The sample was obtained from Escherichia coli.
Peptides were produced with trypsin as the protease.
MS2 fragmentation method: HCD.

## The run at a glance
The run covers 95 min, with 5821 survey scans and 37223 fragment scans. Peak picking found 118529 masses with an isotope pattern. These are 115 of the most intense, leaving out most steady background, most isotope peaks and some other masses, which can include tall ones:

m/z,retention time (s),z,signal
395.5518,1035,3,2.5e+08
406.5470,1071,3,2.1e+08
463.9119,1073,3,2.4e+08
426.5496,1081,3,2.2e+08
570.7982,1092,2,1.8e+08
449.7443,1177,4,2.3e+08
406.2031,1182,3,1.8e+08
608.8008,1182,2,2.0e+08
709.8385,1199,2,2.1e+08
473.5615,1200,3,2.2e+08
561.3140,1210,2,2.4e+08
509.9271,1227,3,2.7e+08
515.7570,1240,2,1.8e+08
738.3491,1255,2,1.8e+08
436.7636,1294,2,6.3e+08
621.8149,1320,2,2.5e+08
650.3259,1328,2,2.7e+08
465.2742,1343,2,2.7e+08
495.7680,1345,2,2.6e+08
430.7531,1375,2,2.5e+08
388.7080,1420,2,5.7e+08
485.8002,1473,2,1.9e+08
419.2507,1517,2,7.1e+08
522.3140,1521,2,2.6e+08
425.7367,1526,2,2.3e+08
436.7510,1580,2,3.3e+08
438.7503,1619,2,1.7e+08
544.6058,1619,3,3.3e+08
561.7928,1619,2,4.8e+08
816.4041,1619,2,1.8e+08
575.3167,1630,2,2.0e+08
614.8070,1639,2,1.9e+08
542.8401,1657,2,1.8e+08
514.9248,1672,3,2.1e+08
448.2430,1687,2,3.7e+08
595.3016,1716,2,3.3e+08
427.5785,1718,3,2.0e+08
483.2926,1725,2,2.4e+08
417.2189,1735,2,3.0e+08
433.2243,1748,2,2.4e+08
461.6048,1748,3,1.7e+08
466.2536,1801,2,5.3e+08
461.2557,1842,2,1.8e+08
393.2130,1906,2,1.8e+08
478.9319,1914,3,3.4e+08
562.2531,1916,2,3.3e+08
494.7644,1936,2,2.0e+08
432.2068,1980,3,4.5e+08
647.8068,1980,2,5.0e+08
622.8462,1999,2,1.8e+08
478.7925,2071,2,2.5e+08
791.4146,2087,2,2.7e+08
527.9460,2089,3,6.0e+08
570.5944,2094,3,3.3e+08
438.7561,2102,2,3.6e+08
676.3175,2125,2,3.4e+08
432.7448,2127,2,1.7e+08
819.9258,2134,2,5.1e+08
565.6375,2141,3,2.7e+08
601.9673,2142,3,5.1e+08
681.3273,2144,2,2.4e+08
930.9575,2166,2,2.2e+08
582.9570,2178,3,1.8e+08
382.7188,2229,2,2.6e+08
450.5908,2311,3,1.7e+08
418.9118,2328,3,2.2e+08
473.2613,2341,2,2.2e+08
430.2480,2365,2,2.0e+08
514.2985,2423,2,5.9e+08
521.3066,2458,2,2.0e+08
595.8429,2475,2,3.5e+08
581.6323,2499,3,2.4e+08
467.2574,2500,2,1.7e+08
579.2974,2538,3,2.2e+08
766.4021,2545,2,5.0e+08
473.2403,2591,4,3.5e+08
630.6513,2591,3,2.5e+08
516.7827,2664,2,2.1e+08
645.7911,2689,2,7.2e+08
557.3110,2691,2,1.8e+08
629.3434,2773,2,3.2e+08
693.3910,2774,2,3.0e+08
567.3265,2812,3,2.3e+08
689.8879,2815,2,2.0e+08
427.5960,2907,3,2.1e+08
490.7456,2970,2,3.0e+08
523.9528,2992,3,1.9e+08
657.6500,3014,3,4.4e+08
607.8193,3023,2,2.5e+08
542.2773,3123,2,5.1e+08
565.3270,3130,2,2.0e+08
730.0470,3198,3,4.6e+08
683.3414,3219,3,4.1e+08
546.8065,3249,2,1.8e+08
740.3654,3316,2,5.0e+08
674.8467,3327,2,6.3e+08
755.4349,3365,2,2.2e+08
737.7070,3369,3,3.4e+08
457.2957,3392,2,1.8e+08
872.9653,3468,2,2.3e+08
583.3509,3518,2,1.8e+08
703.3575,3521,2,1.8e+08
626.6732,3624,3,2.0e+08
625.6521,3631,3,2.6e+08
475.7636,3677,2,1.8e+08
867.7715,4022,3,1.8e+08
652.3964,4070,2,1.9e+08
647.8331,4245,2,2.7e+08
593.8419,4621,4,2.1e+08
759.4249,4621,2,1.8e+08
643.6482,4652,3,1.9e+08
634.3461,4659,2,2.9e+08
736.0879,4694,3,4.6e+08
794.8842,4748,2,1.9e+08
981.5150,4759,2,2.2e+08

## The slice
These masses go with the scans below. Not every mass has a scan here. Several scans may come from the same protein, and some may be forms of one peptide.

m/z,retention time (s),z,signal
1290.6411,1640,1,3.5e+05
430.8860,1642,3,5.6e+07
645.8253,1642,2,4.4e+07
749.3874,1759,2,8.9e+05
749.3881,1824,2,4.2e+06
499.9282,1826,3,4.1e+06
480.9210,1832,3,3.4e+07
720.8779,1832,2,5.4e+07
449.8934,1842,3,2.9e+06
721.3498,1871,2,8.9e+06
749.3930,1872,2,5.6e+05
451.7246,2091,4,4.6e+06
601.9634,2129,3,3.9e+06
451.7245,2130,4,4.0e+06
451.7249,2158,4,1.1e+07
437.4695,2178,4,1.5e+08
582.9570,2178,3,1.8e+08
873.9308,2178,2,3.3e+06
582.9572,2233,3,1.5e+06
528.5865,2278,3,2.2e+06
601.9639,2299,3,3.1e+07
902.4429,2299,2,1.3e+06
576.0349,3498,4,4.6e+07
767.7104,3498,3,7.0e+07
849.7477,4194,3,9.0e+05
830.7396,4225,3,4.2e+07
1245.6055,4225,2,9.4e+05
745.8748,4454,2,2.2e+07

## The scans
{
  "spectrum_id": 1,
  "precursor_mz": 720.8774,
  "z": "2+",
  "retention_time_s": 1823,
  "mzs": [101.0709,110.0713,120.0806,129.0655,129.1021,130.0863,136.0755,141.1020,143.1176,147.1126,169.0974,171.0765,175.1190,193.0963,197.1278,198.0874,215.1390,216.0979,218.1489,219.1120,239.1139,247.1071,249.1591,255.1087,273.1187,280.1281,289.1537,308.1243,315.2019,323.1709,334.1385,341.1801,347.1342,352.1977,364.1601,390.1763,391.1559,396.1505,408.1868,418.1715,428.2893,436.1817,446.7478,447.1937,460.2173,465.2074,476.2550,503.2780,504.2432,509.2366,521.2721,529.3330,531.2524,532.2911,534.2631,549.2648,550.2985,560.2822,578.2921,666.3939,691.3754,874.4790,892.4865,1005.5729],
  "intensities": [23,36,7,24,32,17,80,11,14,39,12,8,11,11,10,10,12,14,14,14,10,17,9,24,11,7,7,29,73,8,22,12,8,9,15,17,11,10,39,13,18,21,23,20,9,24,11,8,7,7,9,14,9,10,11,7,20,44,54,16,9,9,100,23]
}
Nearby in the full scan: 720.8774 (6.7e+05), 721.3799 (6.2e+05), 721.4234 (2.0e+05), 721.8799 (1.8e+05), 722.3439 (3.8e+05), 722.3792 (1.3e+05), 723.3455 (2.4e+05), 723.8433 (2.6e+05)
Annotation: {"y1+": 147.1126, "y2+": 218.1489, "y3+": 315.2019, "y4+": 428.2893, "y5+": 529.3330, "y6+": 666.3939, "y8+": 892.4865, "y8++": 446.7478, "y9+": 1005.5729, "b2+": 129.0655, "b3+": 216.0979, "b4+": 273.1187, "b5+": 436.1817, "b6+": 549.2648, "y1-H2O+": 129.1021, "y1-NH3+": 130.0863, "y8-H2O+": 874.4790, "b3-H2O+": 198.0874, "b4-H2O+": 255.1087, "b5-H2O+": 418.1715, "b6-H2O+": 531.2524, "a2+": 101.0709, "a5+": 408.1868, "a6+": 521.2721, "int(PA-CO)": 141.1020, "int(PA)": 169.0974, "int(TL-H2O)": 197.1278, "int(TL)": 215.1390, "int(HT)": 239.1139, "int(SGY)": 308.1243, "int(HTL)": 352.1977, "int(PEH)": 364.1601, "int(PEHT)": 465.2074, "int(PEHTL)": 578.2921, "immonium H": 110.0713, "immonium Y": 136.0755}
ID: GASGYLPEHTLPAK, confident

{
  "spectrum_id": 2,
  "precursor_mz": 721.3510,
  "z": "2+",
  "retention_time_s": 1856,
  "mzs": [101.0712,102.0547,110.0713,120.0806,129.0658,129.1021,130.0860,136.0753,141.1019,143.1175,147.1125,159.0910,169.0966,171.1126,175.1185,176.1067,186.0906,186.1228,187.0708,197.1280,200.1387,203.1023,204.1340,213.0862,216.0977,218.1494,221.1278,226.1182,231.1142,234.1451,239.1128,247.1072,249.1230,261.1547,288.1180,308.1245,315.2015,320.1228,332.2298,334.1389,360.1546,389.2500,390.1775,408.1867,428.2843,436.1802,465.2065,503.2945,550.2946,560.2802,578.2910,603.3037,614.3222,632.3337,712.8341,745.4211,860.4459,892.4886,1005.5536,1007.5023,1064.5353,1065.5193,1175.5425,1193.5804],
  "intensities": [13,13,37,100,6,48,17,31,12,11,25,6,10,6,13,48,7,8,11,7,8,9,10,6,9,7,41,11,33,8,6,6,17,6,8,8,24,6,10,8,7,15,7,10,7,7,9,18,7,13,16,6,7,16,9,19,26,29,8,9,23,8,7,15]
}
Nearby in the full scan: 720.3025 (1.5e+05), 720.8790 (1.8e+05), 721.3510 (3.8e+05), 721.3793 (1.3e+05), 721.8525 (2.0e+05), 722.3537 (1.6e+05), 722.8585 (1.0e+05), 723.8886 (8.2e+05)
Annotation: {"y1+": 147.1125, "y2+": 332.2298, "y3+": 389.2500, "y4+": 503.2945, "y5+": 632.3337, "y6+": 745.4211, "y7+": 860.4459, "y8+": 1007.5023, "y9+": 1064.5353, "y10+": 1193.5804, "b2+": 249.1230, "y1-H2O+": 129.1021, "y1-NH3+": 130.0860, "y2-NH3+": 315.2015, "y5-H2O+": 614.3222, "b2-H2O+": 231.1142, "b3-H2O+": 360.1546, "a2+": 221.1278, "precursor-NH3++": 712.8341, "int(EG)": 187.0708, "int(TEG)": 288.1180, "int(GFD)": 320.1228, "int(EGF)": 334.1389, "immonium E": 102.0547, "immonium F": 120.0806}
ID: FTEGFDIENGK(cam)K, leaning

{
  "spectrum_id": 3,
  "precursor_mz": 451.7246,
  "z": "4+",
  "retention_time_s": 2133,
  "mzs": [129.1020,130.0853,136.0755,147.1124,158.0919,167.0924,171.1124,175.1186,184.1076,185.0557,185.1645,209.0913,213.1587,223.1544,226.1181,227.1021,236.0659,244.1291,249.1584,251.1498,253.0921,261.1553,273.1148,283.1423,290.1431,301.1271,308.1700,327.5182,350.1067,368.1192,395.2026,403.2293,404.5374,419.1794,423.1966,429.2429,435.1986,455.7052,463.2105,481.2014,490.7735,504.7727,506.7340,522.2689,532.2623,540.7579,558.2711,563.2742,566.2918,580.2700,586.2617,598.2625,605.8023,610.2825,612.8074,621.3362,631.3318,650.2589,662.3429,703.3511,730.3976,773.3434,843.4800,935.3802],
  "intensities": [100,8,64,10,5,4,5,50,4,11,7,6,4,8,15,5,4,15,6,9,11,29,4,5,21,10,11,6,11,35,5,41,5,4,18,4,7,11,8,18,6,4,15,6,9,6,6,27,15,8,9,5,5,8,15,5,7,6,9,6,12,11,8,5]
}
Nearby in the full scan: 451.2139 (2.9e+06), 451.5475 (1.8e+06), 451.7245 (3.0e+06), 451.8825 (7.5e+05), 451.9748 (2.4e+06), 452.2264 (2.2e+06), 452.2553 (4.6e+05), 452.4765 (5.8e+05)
Annotation: {"y1+": 175.1186, "y2+": 290.1431, "y3+": 403.2293, "y4+": 566.2918, "y5+": 703.3511, "y7++": 506.7340, "y8++": 563.2742, "y9++": 612.8074, "y10++": 662.3429, "b3+": 368.1192, "b4+": 481.2014, "b5+": 580.2700, "y1-NH3+": 158.0919, "b3-H2O+": 350.1067, "int(LV-CO)": 185.1645, "int(LV)": 213.1587, "int(HL-CO)": 223.1544, "int(HL)": 251.1498, "int(DH)": 253.0921, "int(HY)": 301.1271, "int(LH(cam))": 308.1700, "int(LH(cam)D)": 423.1966, "int(VLH(cam)D)": 522.2689, "immonium Y": 136.0755}
ID: DDHLVVLH(cam)DHYLDR, tentative or DDHLVVLHD(cam)HYLDR, doubtful or DDHLVVLHDH(cam)YLDR, doubtful

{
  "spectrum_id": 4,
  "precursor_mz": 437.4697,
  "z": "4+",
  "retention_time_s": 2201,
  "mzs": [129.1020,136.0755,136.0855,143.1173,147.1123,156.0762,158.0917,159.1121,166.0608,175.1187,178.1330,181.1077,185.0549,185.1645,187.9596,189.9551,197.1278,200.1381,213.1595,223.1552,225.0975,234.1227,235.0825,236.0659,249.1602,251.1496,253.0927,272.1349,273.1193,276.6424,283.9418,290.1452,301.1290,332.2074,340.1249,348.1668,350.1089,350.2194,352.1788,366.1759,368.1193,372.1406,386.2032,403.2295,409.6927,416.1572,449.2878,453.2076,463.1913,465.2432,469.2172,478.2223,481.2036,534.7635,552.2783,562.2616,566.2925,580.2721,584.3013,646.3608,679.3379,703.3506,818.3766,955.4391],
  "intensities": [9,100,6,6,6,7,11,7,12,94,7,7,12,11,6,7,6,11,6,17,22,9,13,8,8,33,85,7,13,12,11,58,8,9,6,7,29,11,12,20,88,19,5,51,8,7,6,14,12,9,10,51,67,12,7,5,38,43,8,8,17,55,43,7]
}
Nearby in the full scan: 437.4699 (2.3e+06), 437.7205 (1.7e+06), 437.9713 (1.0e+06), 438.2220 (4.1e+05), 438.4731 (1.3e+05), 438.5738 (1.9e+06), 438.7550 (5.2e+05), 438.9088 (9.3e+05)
Annotation: {"y1+": 175.1187, "y2+": 290.1452, "y3+": 403.2295, "y4+": 566.2925, "y5+": 703.3506, "y5++": 352.1788, "y6+": 818.3766, "y6++": 409.6927, "y7+": 955.4391, "y7++": 478.2223, "y8++": 534.7635, "y9++": 584.3013, "b3+": 368.1193, "b4+": 481.2036, "b5+": 580.2721, "b6+": 679.3379, "b8++": 465.2432, "y1-NH3+": 158.0917, "y2-H2O+": 272.1349, "y2-NH3+": 273.1193, "y3-NH3+": 386.2032, "y7-H2O++": 469.2172, "b3-H2O+": 350.1089, "b4-H2O+": 463.1913, "b5-H2O+": 562.2616, "a3+": 340.1249, "a4+": 453.2076, "a5+": 552.2783, "int(LV-CO)": 185.1645, "int(LV)": 213.1595, "int(HL-CO)": 223.1552, "int(DH-CO)": 225.0975, "int(HL)": 251.1496, "int(DH)": 253.0927, "int(HY)": 301.1290, "int(HLV)": 350.2194, "int(DHL)": 366.1759, "int(DHY)": 416.1572, "int(HLVV)": 449.2878, "immonium Y": 136.0755}
ID: DDHLVVLHDHYLDR, confident

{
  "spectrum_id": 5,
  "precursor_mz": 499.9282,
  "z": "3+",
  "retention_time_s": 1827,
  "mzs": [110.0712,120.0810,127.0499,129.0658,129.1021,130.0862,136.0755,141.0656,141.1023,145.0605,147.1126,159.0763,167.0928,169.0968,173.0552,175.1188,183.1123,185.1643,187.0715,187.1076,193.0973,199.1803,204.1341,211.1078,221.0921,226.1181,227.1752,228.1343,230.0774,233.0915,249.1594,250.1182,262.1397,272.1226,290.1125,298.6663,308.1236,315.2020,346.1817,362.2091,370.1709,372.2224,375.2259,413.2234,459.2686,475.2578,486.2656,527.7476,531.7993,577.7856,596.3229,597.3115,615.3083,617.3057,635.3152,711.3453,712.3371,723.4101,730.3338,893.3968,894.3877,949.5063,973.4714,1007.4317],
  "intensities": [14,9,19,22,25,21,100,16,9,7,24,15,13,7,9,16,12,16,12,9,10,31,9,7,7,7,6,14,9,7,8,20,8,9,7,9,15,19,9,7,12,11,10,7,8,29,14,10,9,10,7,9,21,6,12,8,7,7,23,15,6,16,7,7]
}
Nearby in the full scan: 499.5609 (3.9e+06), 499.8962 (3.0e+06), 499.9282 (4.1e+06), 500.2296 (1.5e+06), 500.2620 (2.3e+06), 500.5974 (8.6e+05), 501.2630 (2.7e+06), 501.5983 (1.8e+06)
Annotation: {"y1+": 147.1126, "y3+": 315.2020, "y6+": 723.4101, "y6++": 362.2091, "y8+": 949.5063, "y8++": 475.2578, "y9++": 531.7993, "b2+": 129.0658, "y1-H2O+": 129.1021, "y1-NH3+": 130.0862, "int(SGY-H2O)": 290.1125, "int(SGY)": 308.1236, "int(PEH(cam)TL)": 635.3152, "immonium H": 110.0712, "immonium Y": 136.0755}
ID: GASGYLPEH(cam)TLPAK, doubtful

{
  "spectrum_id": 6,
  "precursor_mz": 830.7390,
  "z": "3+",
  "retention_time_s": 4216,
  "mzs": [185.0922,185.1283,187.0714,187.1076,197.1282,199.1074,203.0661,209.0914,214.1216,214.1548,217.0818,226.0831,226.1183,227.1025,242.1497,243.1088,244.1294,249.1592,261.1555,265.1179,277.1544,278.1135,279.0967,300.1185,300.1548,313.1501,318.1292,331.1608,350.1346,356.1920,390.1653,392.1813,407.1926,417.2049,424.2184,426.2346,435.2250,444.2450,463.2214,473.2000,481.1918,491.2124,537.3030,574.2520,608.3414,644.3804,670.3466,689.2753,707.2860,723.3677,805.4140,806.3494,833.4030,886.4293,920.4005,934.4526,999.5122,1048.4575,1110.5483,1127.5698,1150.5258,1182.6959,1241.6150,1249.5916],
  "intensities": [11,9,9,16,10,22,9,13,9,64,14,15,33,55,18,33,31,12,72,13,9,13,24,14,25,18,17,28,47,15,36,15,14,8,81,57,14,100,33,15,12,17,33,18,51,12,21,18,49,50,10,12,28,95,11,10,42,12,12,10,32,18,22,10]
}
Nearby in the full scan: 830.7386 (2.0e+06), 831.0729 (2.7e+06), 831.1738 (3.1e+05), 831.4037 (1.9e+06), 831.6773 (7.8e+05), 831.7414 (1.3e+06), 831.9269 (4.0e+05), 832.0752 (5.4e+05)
Annotation: {"y2+": 261.1555, "y3+": 424.2184, "y4+": 537.3030, "y5+": 608.3414, "y6+": 723.3677, "y7+": 886.4293, "y8+": 999.5122, "y9+": 1127.5698, "y10+": 1241.6150, "b2+": 203.0661, "b3+": 331.1608, "b4+": 444.2450, "b6+": 670.3466, "b7+": 833.4030, "b7++": 417.2049, "b8+": 934.4526, "b10+": 1150.5258, "b11+": 1249.5916, "y2-NH3+": 244.1294, "y3-NH3+": 407.1926, "y9-NH3+": 1110.5483, "b3-H2O+": 313.1501, "b4-H2O+": 426.2346, "a7+": 805.4140, "int(AL)": 185.1283, "int(DA)": 187.0714, "int(PE-CO)": 199.1074, "int(PE-H2O)": 209.0914, "int(QL-CO)": 214.1548, "int(TD)": 217.0818, "int(PE)": 227.1025, "int(QL)": 242.1497, "int(NQ)": 243.1088, "int(LY-CO)": 249.1592, "int(YT)": 265.1179, "int(LY)": 277.1544, "int(YN)": 278.1135, "int(YD)": 279.0967, "int(TTD-H2O)": 300.1185, "int(DAL)": 300.1548, "int(TTD)": 318.1292, "int(YDA)": 350.1346, "int(NQL)": 356.1920, "int(PEY)": 390.1653, "int(LYD)": 392.1813, "int(LYDA)": 463.2214, "int(YTTD)": 481.1918, "int(PEYT)": 491.2124, "int(PEYTTD)": 707.2860}
ID: SDKLPEYTTDVNQLYDALYNK, confident

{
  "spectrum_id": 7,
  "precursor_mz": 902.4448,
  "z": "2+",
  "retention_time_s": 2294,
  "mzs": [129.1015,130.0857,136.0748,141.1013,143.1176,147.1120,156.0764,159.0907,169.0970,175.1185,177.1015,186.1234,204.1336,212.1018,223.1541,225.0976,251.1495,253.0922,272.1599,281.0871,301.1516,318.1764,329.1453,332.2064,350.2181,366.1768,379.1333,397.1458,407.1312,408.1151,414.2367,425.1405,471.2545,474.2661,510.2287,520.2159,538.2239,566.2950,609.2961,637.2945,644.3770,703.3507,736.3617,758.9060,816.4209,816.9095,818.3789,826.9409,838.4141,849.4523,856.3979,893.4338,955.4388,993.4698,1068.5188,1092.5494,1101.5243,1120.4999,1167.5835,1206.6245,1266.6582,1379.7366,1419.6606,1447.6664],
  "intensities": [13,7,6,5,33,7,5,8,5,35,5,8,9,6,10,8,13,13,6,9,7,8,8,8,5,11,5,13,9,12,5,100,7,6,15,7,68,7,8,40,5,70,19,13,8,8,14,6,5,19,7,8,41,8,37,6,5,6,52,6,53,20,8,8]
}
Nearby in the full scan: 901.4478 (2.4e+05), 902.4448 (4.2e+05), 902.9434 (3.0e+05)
Compared with scan 4, this peptide measures about 57.03 Da heavier. Recurring here: that scan's y1+, y4+, y5+, y6+ and y7+. Moved by the same mass: that scan's b3+ to 425.1405, b4+ to 538.2239, b5+ to 637.2945, b6+ to 736.3617.
Annotation: {"y1+": 175.1185, "y4+": 566.2950, "y5+": 703.3507, "y6+": 818.3789, "y7+": 955.4388, "y8+": 1068.5188, "y9+": 1167.5835, "y10+": 1266.6582, "y11+": 1379.7366, "y12++": 758.9060, "y13++": 816.4209, "b3+": 425.1405, "b4+": 538.2239, "b5+": 637.2945, "b6+": 736.3617, "b7+": 849.4523, "b9+": 1101.5243, "b3-H2O+": 407.1312, "b4-H2O+": 520.2159, "a3+": 397.1458, "a4+": 510.2287, "a5+": 609.2961, "precursor-H2O++": 893.4338, "int(HL-CO)": 223.1541, "int(DH-CO)": 225.0976, "int(HL)": 251.1495, "int(DH)": 253.0922, "int(HLV)": 350.2181, "int(DHL)": 366.1768, "immonium Y": 136.0748}
ID: (cam)-DDHLVVLHDHYLDR, leaning or D(cam)DHLVVLHDHYLDR, doubtful

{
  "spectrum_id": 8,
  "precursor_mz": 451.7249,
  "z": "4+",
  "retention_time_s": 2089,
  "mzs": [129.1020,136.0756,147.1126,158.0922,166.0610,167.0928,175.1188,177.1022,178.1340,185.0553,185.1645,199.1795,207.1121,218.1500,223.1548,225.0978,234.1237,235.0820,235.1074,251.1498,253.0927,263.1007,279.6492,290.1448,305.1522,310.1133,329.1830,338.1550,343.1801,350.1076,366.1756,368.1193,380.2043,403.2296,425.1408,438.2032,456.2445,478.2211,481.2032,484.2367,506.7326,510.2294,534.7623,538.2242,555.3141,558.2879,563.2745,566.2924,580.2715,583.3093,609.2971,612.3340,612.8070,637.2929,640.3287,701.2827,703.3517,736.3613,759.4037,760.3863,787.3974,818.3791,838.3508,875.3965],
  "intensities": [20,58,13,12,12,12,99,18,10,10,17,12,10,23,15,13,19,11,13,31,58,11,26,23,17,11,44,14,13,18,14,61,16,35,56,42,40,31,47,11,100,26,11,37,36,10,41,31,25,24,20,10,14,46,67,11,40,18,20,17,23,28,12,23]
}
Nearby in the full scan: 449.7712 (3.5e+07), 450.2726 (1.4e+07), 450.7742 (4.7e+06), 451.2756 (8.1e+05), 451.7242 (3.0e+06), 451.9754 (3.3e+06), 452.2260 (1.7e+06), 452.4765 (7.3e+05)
Annotation: {"y1+": 175.1188, "y2+": 290.1448, "y3+": 403.2296, "y4+": 566.2924, "y5+": 703.3517, "y6+": 818.3791, "y7++": 506.7326, "y7+++": 338.1550, "y8++": 563.2745, "y9++": 612.8070, "b3+": 368.1193, "b4+": 481.2032, "b5+": 580.2715, "y1-NH3+": 158.0922, "b3-H2O+": 350.1076, "int(DHL)": 366.1756, "immonium Y": 136.0756}
ID: DDHLVVLH(cam)DHYLDR, doubtful or DDHLVVLHD(cam)HYLDR, doubtful or (cam)-DDHLVVLHDHYLDR, doubtful or DDHLVVLHDH(cam)YLDR, doubtful

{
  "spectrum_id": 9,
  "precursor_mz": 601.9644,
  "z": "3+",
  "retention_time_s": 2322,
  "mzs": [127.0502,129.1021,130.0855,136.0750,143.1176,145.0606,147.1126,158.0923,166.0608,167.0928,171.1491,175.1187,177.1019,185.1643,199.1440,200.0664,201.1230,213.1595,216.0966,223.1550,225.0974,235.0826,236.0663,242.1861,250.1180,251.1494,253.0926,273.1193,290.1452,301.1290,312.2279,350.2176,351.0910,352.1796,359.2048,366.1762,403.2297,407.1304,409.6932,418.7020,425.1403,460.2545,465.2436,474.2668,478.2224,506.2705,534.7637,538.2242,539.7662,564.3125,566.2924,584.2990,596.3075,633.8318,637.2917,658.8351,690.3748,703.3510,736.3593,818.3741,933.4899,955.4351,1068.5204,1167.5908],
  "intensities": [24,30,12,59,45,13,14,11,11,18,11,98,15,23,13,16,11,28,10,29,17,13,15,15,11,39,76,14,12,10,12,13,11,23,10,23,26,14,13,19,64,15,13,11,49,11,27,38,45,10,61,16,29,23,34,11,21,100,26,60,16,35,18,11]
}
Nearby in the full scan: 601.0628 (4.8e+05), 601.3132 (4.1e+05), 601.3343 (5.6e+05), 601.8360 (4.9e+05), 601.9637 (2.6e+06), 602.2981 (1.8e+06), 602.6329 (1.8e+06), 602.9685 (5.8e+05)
Compared with scan 4, this peptide measures about 57.02 Da heavier. The peaks in common include that scan's y5+, y5++, y6+, y6++, y7+, y7++, y8++ and y9++. Shifted by that mass: that scan's b3+ to 425.1403, b4+ to 538.2242, b5+ to 637.2917, b6+ to 736.3593.
Annotation: {"y1+": 175.1187, "y2+": 290.1452, "y3+": 403.2297, "y4+": 566.2924, "y5+": 703.3510, "y5++": 352.1796, "y6+": 818.3741, "y6++": 409.6932, "y7+": 955.4351, "y7++": 478.2224, "y8+": 1068.5204, "y8++": 534.7637, "y9+": 1167.5908, "y9++": 584.2990, "y10++": 633.8318, "y11++": 690.3748, "y12+++": 506.2705, "b3+": 425.1403, "b4+": 538.2242, "b5+": 637.2917, "b6+": 736.3593, "y1-NH3+": 158.0923, "y2-NH3+": 273.1193, "b3-H2O+": 407.1304, "a1+": 145.0606, "int(VV-CO)": 171.1491, "int(LV-CO)": 185.1643, "int(VV)": 199.1440, "int(LV)": 213.1595, "int(HL-CO)": 223.1550, "int(DH-CO)": 225.0974, "int(HL)": 251.1494, "int(DH)": 253.0926, "int(HY)": 301.1290, "int(LVV)": 312.2279, "int(HLV)": 350.2176, "int(DHL)": 366.1762, "int(DHLV)": 465.2436, "immonium Y": 136.0750}
ID: (cam)-DDHLVVLHDHYLDR, tentative or DDH(cam)LVVLHDHYLDR, doubtful

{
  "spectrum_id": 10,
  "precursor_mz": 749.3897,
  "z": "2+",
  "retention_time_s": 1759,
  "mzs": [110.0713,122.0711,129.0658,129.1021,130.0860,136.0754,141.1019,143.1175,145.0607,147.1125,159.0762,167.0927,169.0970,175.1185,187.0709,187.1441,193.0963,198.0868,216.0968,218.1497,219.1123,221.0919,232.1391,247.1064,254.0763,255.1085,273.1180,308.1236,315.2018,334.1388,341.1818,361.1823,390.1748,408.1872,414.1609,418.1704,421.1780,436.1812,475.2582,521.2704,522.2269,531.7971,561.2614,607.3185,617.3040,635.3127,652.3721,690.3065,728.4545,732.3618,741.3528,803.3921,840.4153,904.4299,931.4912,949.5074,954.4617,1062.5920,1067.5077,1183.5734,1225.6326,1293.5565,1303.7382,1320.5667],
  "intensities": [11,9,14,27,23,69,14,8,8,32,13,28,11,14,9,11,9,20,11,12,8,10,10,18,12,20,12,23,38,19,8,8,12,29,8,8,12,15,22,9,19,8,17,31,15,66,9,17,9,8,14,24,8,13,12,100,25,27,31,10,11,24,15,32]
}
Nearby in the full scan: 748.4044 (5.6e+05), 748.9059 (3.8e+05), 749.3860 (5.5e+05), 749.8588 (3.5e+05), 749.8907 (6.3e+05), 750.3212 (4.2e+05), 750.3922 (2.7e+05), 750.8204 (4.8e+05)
Compared with scan 1, this peptide measures about 57.02 Da heavier. Shared peaks include that scan's b2+, b3+, b4+, b5+, y1+, y2+ and y3+. Shifted by that mass, divided by the ion's charge: scan 1's y8+ to 949.5074, y8++ to 475.2582, y9+ to 1062.5920.
Annotation: {"y1+": 147.1125, "y2+": 218.1497, "y3+": 315.2018, "y8+": 949.5074, "y8++": 475.2582, "y9+": 1062.5920, "y9++": 531.7971, "b2+": 129.0658, "b3+": 216.0968, "b4+": 273.1180, "b5+": 436.1812, "b11+": 1183.5734, "y1-H2O+": 129.1021, "y1-NH3+": 130.0860, "y8-H2O+": 931.4912, "b3-H2O+": 198.0868, "b4-H2O+": 255.1085, "b5-H2O+": 418.1704, "a5+": 408.1872, "int(SGY)": 308.1236, "int(PEH(cam)T)": 522.2269, "int(PEH(cam)TL)": 635.3127, "int(PEH(cam)TLP)": 732.3618, "immonium H": 110.0713, "immonium Y": 136.0754}
ID: GASGYLPEH(cam)TLPAK, leaning or GASGYLPE(cam)HTLPAK, doubtful

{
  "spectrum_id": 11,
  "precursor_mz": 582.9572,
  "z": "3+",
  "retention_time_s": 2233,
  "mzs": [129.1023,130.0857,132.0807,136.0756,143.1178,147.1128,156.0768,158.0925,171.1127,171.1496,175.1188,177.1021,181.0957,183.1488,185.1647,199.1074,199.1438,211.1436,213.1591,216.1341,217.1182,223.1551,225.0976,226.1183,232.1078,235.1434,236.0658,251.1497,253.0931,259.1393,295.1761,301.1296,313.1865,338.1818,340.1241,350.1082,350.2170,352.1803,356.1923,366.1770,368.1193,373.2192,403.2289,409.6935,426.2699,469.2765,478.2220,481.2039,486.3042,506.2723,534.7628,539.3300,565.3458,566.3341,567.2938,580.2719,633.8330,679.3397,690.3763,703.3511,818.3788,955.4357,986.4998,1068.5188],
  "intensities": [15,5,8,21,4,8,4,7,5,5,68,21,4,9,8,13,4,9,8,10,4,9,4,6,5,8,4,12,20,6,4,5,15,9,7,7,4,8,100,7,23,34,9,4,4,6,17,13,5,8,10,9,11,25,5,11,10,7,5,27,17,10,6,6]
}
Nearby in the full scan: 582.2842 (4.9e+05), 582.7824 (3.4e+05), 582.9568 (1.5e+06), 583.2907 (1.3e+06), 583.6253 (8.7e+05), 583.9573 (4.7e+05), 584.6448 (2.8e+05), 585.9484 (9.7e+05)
Same neutral mass as scan 4, at another charge. Shared peaks include scan 4's y3+, y5+, y5++, y6+, y6++, y7+, y7++ and y8++.
Annotation: {"y1+": 175.1188, "y3+": 403.2289, "y5+": 703.3511, "y5++": 352.1803, "y6+": 818.3788, "y6++": 409.6935, "y7+": 955.4357, "y7++": 478.2220, "y8+": 1068.5188, "y8++": 534.7628, "y10++": 633.8330, "y11++": 690.3763, "y12+++": 506.2723, "b3+": 368.1193, "b4+": 481.2039, "b5+": 580.2719, "b6+": 679.3397, "y1-NH3+": 158.0925, "b3-H2O+": 350.1082, "a3+": 340.1241, "int(HLV)": 350.2170, "int(DHL)": 366.1770, "immonium Y": 136.0756}
ID: DDHLVVLHDHYLDR, confident

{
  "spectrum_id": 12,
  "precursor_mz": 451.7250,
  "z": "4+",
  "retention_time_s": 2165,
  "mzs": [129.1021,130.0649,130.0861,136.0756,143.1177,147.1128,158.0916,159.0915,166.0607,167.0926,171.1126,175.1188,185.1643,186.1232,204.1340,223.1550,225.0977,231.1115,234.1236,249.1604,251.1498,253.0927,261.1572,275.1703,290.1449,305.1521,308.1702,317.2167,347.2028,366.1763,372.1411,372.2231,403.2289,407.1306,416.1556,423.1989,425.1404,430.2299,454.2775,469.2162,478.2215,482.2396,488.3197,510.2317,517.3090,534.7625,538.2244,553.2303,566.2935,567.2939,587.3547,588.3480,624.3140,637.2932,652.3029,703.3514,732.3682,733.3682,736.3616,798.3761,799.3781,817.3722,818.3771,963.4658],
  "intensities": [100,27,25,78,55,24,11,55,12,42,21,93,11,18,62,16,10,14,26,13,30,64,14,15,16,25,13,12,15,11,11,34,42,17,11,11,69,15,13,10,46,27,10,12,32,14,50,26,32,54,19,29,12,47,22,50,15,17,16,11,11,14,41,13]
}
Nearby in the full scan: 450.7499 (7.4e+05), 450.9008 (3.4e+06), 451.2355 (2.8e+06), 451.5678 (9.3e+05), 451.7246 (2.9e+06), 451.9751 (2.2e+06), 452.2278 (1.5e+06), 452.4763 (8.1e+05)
Annotation: {"y1+": 175.1188, "y2+": 290.1449, "y3+": 403.2289, "y4+": 566.2935, "y5+": 703.3514, "y6+": 818.3771, "y7++": 478.2215, "y8++": 534.7625, "b3+": 425.1404, "b4+": 538.2244, "b5+": 637.2932, "b6+": 736.3616, "y1-NH3+": 158.0916, "y7-H2O++": 469.2162, "b3-H2O+": 407.1306, "a4+": 510.2317, "int(DHL)": 366.1763, "int(DHY)": 416.1556, "immonium Y": 136.0756}
ID: (cam)-DDHLVVLHDHYLDR, tentative or DDH(cam)LVVLHDHYLDR, doubtful

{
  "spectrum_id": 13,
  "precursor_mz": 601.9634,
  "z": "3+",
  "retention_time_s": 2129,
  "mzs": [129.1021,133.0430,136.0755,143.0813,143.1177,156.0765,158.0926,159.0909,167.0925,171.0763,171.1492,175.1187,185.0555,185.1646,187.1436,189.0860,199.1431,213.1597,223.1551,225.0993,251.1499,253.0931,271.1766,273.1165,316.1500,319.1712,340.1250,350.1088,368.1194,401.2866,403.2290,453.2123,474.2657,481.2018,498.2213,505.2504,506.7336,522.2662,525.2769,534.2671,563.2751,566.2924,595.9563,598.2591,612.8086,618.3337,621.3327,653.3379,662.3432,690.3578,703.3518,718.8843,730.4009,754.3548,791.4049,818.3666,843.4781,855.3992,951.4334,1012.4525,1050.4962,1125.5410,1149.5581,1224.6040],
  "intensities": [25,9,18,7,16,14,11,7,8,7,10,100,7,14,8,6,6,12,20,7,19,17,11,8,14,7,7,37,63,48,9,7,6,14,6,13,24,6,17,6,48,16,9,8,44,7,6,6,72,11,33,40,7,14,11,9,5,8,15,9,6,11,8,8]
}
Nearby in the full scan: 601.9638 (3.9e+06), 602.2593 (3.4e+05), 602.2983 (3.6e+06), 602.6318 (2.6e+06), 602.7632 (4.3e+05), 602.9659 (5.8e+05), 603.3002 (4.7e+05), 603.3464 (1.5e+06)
Relative to scan 11, this peptide measures about 57.02 Da heavier. Recurring here: that scan's b3+, b4+, y1+, y3+ and y5+. Shifted by that mass, divided by the ion's charge: that scan's y7+ to 1012.4525, y7++ to 506.7336, y8+ to 1125.5410, y8++ to 563.2751, y10++ to 662.3432.
Annotation: {"y1+": 175.1187, "y3+": 403.2290, "y4+": 566.2924, "y5+": 703.3518, "y7+": 1012.4525, "y7++": 506.7336, "y8+": 1125.5410, "y8++": 563.2751, "y9+": 1224.6040, "y9++": 612.8086, "y10++": 662.3432, "y11++": 718.8843, "y12+++": 525.2769, "b3+": 368.1194, "b4+": 481.2018, "y1-NH3+": 158.0926, "y2-NH3+": 273.1165, "y7-NH3++": 498.2213, "y10-H2O++": 653.3379, "b3-H2O+": 350.1088, "a3+": 340.1250, "precursor-H2O+++": 595.9563, "int(VV-CO)": 171.1492, "int(LV-CO)": 185.1646, "int(VV)": 199.1431, "int(LV)": 213.1597, "int(HL-CO)": 223.1551, "int(DH-CO)": 225.0993, "int(HL)": 251.1499, "int(DH)": 253.0931, "int(VLH(cam)D)": 522.2662, "immonium Y": 136.0755}
ID: DDHLVVLH(cam)DHYLDR, leaning

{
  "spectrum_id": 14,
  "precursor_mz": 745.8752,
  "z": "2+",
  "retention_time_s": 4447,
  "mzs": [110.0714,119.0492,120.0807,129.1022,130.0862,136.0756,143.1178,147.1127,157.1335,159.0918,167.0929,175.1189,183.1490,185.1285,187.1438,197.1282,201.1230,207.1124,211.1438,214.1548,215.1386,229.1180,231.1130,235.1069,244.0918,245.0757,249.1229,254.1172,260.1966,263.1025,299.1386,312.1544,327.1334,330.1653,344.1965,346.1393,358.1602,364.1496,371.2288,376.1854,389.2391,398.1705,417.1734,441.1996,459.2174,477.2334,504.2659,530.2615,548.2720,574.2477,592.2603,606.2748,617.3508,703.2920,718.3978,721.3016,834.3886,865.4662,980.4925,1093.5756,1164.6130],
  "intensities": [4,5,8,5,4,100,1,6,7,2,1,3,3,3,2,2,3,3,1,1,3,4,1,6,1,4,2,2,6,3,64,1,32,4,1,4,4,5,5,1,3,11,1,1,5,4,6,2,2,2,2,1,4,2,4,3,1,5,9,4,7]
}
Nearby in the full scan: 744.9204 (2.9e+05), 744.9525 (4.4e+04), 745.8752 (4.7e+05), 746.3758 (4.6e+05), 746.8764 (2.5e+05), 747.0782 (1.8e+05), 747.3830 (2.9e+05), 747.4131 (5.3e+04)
Annotation: {"y1+": 147.1127, "y2+": 260.1966, "y3+": 389.2391, "y4+": 504.2659, "y5+": 617.3508, "y6+": 718.3978, "y7+": 865.4662, "y8+": 980.4925, "y9+": 1093.5756, "y10+": 1164.6130, "b2+": 327.1334, "b3+": 398.1705, "y1-H2O+": 129.1022, "y1-NH3+": 130.0862, "y3-H2O+": 371.2288, "a2+": 299.1386, "int(AI-CO)": 157.1335, "int(AI)": 185.1285, "int(TL-CO)": 187.1438, "int(TL-H2O)": 197.1282, "int(ID-CO)": 201.1230, "int(YA-CO)": 207.1124, "int(TL)": 215.1386, "int(ID)": 229.1180, "int(FT-H2O)": 231.1130, "int(YA)": 235.1069, "int(DE)": 245.0757, "int(FT)": 249.1229, "int(DF)": 263.1025, "int(TLD-H2O)": 312.1544, "int(TLD)": 330.1653, "int(DFT-H2O)": 346.1393, "int(LDE)": 358.1602, "int(DFT)": 364.1496, "int(IDF)": 376.1854, "int(IDFT)": 477.2334, "immonium F": 120.0807, "immonium Y": 136.0756}
ID: YYAIDFTLDEIK, confident

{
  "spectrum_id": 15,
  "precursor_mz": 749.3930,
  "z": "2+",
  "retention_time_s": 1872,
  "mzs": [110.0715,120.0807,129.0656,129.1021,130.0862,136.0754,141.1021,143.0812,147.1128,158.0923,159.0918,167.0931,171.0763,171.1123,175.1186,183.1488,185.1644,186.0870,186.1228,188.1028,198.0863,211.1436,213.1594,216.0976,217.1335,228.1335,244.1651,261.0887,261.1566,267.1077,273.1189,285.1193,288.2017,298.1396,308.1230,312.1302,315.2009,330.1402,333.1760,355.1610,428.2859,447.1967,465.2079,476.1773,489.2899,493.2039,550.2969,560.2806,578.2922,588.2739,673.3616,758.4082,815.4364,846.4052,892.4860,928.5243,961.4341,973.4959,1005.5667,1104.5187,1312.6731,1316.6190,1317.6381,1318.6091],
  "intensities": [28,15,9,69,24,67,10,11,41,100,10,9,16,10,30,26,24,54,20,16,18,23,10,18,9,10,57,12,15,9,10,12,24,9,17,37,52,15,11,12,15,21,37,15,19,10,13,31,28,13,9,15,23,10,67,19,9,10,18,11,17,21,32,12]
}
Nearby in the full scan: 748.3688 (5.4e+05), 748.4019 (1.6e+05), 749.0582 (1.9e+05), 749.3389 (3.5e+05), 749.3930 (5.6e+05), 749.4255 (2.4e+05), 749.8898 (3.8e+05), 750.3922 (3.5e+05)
Annotation: {"y1+": 147.1128, "y3+": 315.2009, "y4+": 428.2859, "y8+": 892.4860, "y9+": 1005.5667, "b2+": 186.0870, "b3+": 273.1189, "b4+": 330.1402, "b5+": 493.2039, "y1-H2O+": 129.1021, "y1-NH3+": 130.0862, "b4-H2O+": 312.1302, "b6-H2O+": 588.2739, "a2+": 158.0923, "a5+": 465.2079, "int(ASG-H2O)": 198.0863, "int(ASG)": 216.0976, "int(SGY)": 308.1230, "int(PEHTL)": 578.2922, "immonium H": 110.0715, "immonium Y": 136.0754}
ID: (cam)-GASGYLPEHTLPAK, doubtful

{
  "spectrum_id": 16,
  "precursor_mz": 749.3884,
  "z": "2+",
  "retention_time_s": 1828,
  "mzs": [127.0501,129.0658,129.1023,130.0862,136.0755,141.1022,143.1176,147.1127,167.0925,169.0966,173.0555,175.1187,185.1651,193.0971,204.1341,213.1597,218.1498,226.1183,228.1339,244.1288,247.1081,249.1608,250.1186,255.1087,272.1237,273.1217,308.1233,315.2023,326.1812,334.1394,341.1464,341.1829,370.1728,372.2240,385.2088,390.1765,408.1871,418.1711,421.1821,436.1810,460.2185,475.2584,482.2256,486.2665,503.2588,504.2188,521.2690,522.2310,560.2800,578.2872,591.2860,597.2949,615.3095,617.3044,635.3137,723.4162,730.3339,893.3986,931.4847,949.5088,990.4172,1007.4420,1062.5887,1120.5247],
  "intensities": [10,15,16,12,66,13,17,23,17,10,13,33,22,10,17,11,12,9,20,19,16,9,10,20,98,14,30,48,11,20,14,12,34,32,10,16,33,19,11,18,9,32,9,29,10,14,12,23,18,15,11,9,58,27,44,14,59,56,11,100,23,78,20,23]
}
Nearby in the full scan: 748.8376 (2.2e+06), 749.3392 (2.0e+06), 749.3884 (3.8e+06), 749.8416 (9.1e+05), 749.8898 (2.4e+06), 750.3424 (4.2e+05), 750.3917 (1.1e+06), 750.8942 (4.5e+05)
Relative to scan 1, the neutral mass is about 57.02 Da heavier. Shared peaks include scan 1's b2+, b4+, b5+, y1+, y2+ and y3+. Shifted by that mass, divided by the ion's charge: that scan's y6+ to 723.4162, y8+ to 949.5088, y8++ to 475.2584, y9+ to 1062.5887.
Annotation: {"y1+": 147.1127, "y2+": 218.1498, "y3+": 315.2023, "y6+": 723.4162, "y8+": 949.5088, "y8++": 475.2584, "y9+": 1062.5887, "b2+": 129.0658, "b4+": 273.1217, "b5+": 436.1810, "y1-H2O+": 129.1023, "y1-NH3+": 130.0862, "b4-H2O+": 255.1087, "b5-H2O+": 418.1711, "a5+": 408.1871, "int(SGY)": 308.1233, "int(PEH(cam))": 421.1821, "int(PEH(cam)T)": 522.2310, "int(PEH(cam)TL)": 635.3137, "immonium Y": 136.0755}
ID: GASGYLPEH(cam)TLPAK, leaning

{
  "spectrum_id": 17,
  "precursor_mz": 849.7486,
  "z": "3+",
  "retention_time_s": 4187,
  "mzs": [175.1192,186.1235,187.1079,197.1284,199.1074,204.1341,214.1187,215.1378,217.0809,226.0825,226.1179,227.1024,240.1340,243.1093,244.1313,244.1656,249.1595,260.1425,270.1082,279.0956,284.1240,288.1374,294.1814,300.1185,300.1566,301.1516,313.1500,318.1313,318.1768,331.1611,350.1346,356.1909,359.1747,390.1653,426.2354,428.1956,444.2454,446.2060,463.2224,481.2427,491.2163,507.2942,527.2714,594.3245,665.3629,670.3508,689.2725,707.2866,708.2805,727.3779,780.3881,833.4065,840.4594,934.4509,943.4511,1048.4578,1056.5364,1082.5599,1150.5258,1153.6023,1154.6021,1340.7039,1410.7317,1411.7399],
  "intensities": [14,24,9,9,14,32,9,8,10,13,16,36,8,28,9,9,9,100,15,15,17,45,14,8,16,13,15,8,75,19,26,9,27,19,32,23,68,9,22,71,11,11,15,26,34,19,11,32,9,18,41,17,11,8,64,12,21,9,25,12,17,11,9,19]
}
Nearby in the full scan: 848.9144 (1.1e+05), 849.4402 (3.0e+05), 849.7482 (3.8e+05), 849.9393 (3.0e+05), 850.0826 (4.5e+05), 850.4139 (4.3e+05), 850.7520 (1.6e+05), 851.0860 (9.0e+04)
Annotation: no ion series assigned
ID: unassigned

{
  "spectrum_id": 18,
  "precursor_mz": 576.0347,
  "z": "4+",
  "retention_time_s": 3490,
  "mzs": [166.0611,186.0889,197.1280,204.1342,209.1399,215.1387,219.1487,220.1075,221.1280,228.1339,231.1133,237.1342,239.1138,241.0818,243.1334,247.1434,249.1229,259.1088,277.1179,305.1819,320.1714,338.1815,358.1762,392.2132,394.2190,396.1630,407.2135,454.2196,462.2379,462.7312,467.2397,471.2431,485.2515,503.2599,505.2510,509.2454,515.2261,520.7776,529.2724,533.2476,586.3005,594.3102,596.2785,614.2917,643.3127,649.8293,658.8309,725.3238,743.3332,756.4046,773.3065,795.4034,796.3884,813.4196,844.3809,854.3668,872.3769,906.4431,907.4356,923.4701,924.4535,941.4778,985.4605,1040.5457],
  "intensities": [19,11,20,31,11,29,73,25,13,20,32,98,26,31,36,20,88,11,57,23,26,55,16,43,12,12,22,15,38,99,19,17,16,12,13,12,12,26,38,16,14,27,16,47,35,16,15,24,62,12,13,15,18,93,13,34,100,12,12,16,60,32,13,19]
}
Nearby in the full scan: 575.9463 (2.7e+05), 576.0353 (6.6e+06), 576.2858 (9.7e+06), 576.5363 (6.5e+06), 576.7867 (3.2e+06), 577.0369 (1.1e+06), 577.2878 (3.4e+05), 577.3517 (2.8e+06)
Annotation: {"y2+": 204.1342, "y3+": 305.1819, "y4+": 392.2132, "y5+": 529.2724, "y6+": 643.3127, "y7+": 756.4046, "y8+": 813.4196, "y8++": 407.2135, "y9+": 941.4778, "y9++": 471.2431, "y10+": 1040.5457, "y10++": 520.7776, "y11++": 594.3102, "y12++": 658.8309, "b2+": 237.1342, "b3+": 338.1815, "b4+": 485.2515, "b5+": 614.2917, "b6+": 743.3332, "b7+": 872.3769, "b8+": 985.4605, "y8-H2O+": 795.4034, "y8-NH3+": 796.3884, "y9-H2O+": 923.4701, "y9-NH3+": 924.4535, "y9-H2O++": 462.2379, "y9-NH3++": 462.7312, "y12-H2O++": 649.8293, "b3-H2O+": 320.1714, "b4-H2O+": 467.2397, "b5-H2O+": 596.2785, "b6-H2O+": 725.3238, "b7-H2O+": 854.3668, "a2+": 209.1399, "a5+": 586.3005, "a7+": 844.3809, "int(QG)": 186.0889, "int(EI-CO)": 215.1387, "int(FV-CO)": 219.1487, "int(TF-CO)": 221.1280, "int(VQ)": 228.1339, "int(TF-H2O)": 231.1133, "int(HT)": 239.1138, "int(EI)": 243.1334, "int(FV)": 247.1434, "int(TF)": 249.1229, "int(FE-H2O)": 259.1088, "int(FE)": 277.1179, "int(HTFE)": 515.2261}
ID: VHTFEEEIEFVQGLNHSTGK, confident

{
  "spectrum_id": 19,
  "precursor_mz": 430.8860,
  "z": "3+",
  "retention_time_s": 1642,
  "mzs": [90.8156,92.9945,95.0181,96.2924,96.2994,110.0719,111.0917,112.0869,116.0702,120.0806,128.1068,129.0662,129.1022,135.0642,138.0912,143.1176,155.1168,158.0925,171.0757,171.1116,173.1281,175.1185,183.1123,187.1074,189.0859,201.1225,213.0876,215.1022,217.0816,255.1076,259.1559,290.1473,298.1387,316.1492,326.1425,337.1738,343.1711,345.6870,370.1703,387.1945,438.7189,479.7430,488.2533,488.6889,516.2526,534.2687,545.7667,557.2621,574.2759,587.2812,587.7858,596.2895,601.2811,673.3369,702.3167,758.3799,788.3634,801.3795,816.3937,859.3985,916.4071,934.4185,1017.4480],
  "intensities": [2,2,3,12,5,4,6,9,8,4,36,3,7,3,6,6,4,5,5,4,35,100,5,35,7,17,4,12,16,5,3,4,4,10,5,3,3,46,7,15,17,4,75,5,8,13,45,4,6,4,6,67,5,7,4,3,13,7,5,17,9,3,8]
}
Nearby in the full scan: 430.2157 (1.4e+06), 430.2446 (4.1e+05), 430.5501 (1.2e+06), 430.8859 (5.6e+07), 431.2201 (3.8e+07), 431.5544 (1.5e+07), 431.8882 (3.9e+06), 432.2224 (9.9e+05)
Annotation: {"y1+": 175.1185, "y2+": 290.1473, "y3+": 387.1945, "y4+": 534.2687, "y5++": 345.6870, "y7++": 438.7189, "y8++": 488.2533, "y9++": 545.7667, "y10++": 596.2895, "b2+": 201.1225, "b3+": 316.1492, "b6+": 601.2811, "y1-NH3+": 158.0925, "y3-NH3+": 370.1703, "y4-H2O+": 516.2526, "y5-NH3+": 673.3369, "y5-NH3++": 337.1738, "y6-NH3+": 788.3634, "y7-NH3+": 859.3985, "y8-NH3++": 479.7430, "y10-H2O++": 587.2812, "b2-H2O+": 183.1123, "b3-H2O+": 298.1387, "a2+": 173.1281, "int(VA-CO)": 143.1176, "int(VA)": 171.1116, "int(DV-CO)": 187.1074, "int(TD-CO)": 189.0859, "int(PD)": 213.0876, "int(DV)": 215.1022, "int(TD)": 217.0816, "int(ADR)": 343.1711, "immonium R-NH3": 112.0869, "immonium F": 120.0806, "y10-H2O++ 13C": 587.7858}
ID: VTDVADRFPDR, confident

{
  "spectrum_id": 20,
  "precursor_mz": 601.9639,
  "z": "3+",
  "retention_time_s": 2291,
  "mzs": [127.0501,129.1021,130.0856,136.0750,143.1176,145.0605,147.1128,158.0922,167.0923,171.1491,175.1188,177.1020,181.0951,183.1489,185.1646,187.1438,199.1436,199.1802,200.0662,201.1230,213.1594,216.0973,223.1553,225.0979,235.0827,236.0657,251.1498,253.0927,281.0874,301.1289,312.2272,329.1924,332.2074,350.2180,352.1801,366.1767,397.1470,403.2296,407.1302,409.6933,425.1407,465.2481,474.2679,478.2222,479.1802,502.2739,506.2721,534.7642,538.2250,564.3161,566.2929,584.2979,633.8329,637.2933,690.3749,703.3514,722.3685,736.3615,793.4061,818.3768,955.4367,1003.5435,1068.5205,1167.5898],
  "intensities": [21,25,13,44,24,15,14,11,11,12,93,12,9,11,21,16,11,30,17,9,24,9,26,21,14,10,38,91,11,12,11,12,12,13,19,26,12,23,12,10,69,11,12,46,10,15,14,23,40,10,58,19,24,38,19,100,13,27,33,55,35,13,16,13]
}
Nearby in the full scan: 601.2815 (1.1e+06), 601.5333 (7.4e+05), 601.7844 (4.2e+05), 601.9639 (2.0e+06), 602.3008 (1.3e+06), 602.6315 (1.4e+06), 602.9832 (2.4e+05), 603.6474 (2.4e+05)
Relative to scan 11, this peptide measures about 57.02 Da heavier. Shared peaks include that scan's y6++, y7+, y7++, y8+, y8++, y10++, y11++ and y12+++. Shifted by that mass: scan 11's b3+ to 425.1407, b4+ to 538.2250, b5+ to 637.2933, b6+ to 736.3615.
Annotation: {"y1+": 175.1188, "y3+": 403.2296, "y4+": 566.2929, "y5+": 703.3514, "y5++": 352.1801, "y6+": 818.3768, "y6++": 409.6933, "y7+": 955.4367, "y7++": 478.2222, "y8+": 1068.5205, "y8++": 534.7642, "y9+": 1167.5898, "y9++": 584.2979, "y10++": 633.8329, "y11++": 690.3749, "y12+++": 506.2721, "b3+": 425.1407, "b4+": 538.2250, "b5+": 637.2933, "b6+": 736.3615, "y1-NH3+": 158.0922, "b3-H2O+": 407.1302, "a1+": 145.0605, "a3+": 397.1470, "int(VV-CO)": 171.1491, "int(LV-CO)": 185.1646, "int(VV)": 199.1436, "int(LV)": 213.1594, "int(HL-CO)": 223.1553, "int(DH-CO)": 225.0979, "int(HL)": 251.1498, "int(DH)": 253.0927, "int(HY)": 301.1289, "int(LVV)": 312.2272, "int(HLV)": 350.2180, "int(DHL)": 366.1767, "int(DHLV)": 465.2481, "immonium Y": 136.0750}
ID: (cam)-DDHLVVLHDHYLDR, tentative or DDH(cam)LVVLHDHYLDR, doubtful

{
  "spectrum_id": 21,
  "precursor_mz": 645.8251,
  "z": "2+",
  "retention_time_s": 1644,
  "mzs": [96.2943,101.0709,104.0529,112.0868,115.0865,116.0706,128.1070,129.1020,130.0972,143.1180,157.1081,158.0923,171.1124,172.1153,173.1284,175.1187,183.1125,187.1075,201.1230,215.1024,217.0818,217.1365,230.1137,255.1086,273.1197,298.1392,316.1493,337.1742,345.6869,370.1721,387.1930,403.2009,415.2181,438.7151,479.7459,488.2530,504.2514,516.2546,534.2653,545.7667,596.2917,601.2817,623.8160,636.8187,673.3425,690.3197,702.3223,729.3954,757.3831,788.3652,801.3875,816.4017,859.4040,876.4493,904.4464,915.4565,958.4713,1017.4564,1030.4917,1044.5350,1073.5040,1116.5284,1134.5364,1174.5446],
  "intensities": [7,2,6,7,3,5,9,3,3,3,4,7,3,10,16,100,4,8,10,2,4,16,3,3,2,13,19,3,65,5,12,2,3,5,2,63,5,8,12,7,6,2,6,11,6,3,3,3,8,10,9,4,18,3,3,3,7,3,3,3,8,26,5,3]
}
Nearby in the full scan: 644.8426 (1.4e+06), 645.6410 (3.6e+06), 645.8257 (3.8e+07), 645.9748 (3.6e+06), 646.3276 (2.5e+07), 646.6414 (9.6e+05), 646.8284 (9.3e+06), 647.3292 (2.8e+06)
The same neutral mass as scan 19, at another charge and at about the same time. Shared peaks include scan 19's b6+, y1+, y4+, y5++, y7++, y8++, y9++ and y10++.
Annotation: {"y1+": 175.1187, "y4+": 534.2653, "y5++": 345.6869, "y6++": 403.2009, "y7++": 438.7151, "y8++": 488.2530, "y9++": 545.7667, "y10++": 596.2917, "b2+": 201.1230, "b3+": 316.1493, "b4+": 415.2181, "b6+": 601.2817, "b7+": 757.3831, "b8+": 904.4464, "b10+": 1116.5284, "y1-H2O+": 157.1081, "y1-NH3+": 158.0923, "y2-NH3+": 273.1197, "y3-NH3+": 370.1721, "y4-H2O+": 516.2546, "y5-NH3+": 673.3425, "y5-NH3++": 337.1742, "y6-NH3+": 788.3652, "y7-NH3+": 859.4040, "y8-NH3+": 958.4713, "y9-NH3+": 1073.5040, "y10-NH3+": 1174.5446, "b2-H2O+": 183.1125, "b3-H2O+": 298.1392, "a2+": 173.1284, "precursor-H2O++": 636.8187, "int(VA-CO)": 143.1180, "int(VA)": 171.1124, "int(DV-CO)": 187.1075, "int(DV)": 215.1024, "int(TD)": 217.0818, "immonium R-NH3": 112.0868}
ID: VTDVADRFPDR, confident

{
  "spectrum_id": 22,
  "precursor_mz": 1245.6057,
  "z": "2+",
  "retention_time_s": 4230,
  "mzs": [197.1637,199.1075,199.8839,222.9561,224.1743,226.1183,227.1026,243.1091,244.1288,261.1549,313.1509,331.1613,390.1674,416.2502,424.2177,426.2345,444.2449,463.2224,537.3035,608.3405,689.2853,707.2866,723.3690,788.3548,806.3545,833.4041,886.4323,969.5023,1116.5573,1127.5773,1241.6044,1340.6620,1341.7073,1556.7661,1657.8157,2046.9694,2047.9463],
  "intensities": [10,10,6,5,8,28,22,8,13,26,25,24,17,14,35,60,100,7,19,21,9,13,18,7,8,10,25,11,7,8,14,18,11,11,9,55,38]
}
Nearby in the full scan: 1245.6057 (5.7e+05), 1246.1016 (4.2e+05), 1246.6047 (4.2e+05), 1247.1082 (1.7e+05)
Same neutral mass as scan 6, in a different charge state and at about the same time. Recurring here: that scan's y2+, y3+, y4+, y5+, y6+, y7+, y9+ and y10+.
Annotation: {"y2+": 261.1549, "y3+": 424.2177, "y4+": 537.3035, "y5+": 608.3405, "y6+": 723.3690, "y7+": 886.4323, "y9+": 1127.5773, "y10+": 1241.6044, "y13+": 1556.7661, "y14+": 1657.8157, "y17+": 2046.9694, "b3+": 331.1613, "b4+": 444.2449, "b7+": 833.4041, "y2-NH3+": 244.1288, "b3-H2O+": 313.1509, "b4-H2O+": 426.2345, "a4+": 416.2502, "int(PE-CO)": 199.1075, "int(PE)": 227.1026, "int(NQ)": 243.1091, "int(PEY)": 390.1674, "int(LYDA)": 463.2224, "int(PEYTTD)": 707.2866}
ID: SDKLPEYTTDVNQLYDALYNK, confident

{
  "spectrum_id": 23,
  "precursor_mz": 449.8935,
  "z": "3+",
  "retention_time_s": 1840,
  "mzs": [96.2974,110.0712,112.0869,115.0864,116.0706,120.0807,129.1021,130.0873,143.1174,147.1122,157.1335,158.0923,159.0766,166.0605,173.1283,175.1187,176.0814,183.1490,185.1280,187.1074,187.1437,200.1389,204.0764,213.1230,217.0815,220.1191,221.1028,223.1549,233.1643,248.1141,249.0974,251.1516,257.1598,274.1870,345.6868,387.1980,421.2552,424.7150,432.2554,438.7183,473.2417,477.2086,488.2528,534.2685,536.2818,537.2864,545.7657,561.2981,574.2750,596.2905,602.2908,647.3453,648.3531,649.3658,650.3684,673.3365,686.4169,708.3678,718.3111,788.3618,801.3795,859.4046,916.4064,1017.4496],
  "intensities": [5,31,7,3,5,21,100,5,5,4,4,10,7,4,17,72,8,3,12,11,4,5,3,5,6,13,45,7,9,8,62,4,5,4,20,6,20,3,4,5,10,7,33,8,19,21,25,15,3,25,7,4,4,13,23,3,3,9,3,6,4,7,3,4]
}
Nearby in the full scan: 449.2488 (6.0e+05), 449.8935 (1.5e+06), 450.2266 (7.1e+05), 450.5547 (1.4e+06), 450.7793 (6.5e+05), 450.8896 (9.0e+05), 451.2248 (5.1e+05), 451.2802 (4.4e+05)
Relative to scan 19, this peptide measures about 57.02 Da heavier. Recurring here: that scan's y1+, y3+, y4+, y5++, y7++, y8++, y9++ and y10++.
Annotation: {"y1+": 175.1187, "y3+": 387.1980, "y4+": 534.2685, "y5++": 345.6868, "y7++": 438.7183, "y8++": 488.2528, "y9++": 545.7657, "y10++": 596.2905, "y1-NH3+": 158.0923, "y5-NH3+": 673.3365, "y6-NH3+": 788.3618, "y7-NH3+": 859.4046, "a1+": 129.1021, "int(TD)": 217.0815, "immonium R-NH3": 112.0869, "immonium F": 120.0807}
ID: (cam)-VTDVADRFPDR, leaning

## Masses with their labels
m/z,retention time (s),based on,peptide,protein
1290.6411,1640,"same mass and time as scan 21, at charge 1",VTDVADRFPDR,glpQ
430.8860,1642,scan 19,VTDVADRFPDR,glpQ
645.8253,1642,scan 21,VTDVADRFPDR,glpQ
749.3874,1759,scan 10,GASGYLPEH(cam)TLPAK (uncertain),"glpQ, if the peptide is right"
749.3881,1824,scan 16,GASGYLPEH(cam)TLPAK (uncertain),"glpQ, if the peptide is right"
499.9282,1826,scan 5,GASGYLPEH(cam)TLPAK (only a guess),"glpQ, if the peptide is right"
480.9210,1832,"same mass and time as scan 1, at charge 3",GASGYLPEHTLPAK,glpQ
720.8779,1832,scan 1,GASGYLPEHTLPAK,glpQ
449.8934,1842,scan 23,(cam)-VTDVADRFPDR (uncertain),"glpQ, if the peptide is right"
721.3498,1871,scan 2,FTEGFDIENGK(cam)K (uncertain),"glpQ, if the peptide is right"
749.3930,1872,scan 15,(cam)-GASGYLPEHTLPAK (only a guess),"glpQ, if the peptide is right"
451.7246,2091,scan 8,DDHLVVLH(cam)DHYLDR (only a guess),"a variant or close relative of glpQ, if the peptide is right"
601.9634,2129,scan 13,DDHLVVLH(cam)DHYLDR (uncertain),"a variant or close relative of glpQ, if the peptide is right"
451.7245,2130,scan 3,DDHLVVLH(cam)DHYLDR (uncertain),"a variant or close relative of glpQ, if the peptide is right"
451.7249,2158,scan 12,(cam)-DDHLVVLHDHYLDR (only a guess),"a variant or close relative of glpQ, if the peptide is right"
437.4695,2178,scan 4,DDHLVVLHDHYLDR,a variant or close relative of glpQ
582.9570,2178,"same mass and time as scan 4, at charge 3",DDHLVVLHDHYLDR,a variant or close relative of glpQ
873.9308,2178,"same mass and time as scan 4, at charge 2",DDHLVVLHDHYLDR,a variant or close relative of glpQ
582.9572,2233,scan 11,DDHLVVLHDHYLDR,a variant or close relative of glpQ
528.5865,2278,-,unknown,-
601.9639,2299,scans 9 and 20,(cam)-DDHLVVLHDHYLDR (uncertain),"a variant or close relative of glpQ, if the peptide is right"
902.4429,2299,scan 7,(cam)-DDHLVVLHDHYLDR (site uncertain),a variant or close relative of glpQ
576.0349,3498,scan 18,VHTFEEEIEFVQGLNHSTGK,glpQ
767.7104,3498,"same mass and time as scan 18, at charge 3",VHTFEEEIEFVQGLNHSTGK,glpQ
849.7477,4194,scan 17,unknown,-
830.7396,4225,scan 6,SDKLPEYTTDVNQLYDALYNK,a variant or close relative of glpQ
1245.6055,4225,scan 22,SDKLPEYTTDVNQLYDALYNK,a variant or close relative of glpQ
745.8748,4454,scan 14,YYAIDFTLDEIK,glpQ

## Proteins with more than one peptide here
- Scans 1, 4, 6, 7, 11, 14, 18, 19, 21 and 22: 6 peptides of Glycerophosphodiester phosphodiesterase, periplasmic (glpQ, P09394) or of its close relatives. Scans 2, 3, 5, 8, 9, 10, 12, 13, 15, 16, 20 and 23 may belong here too.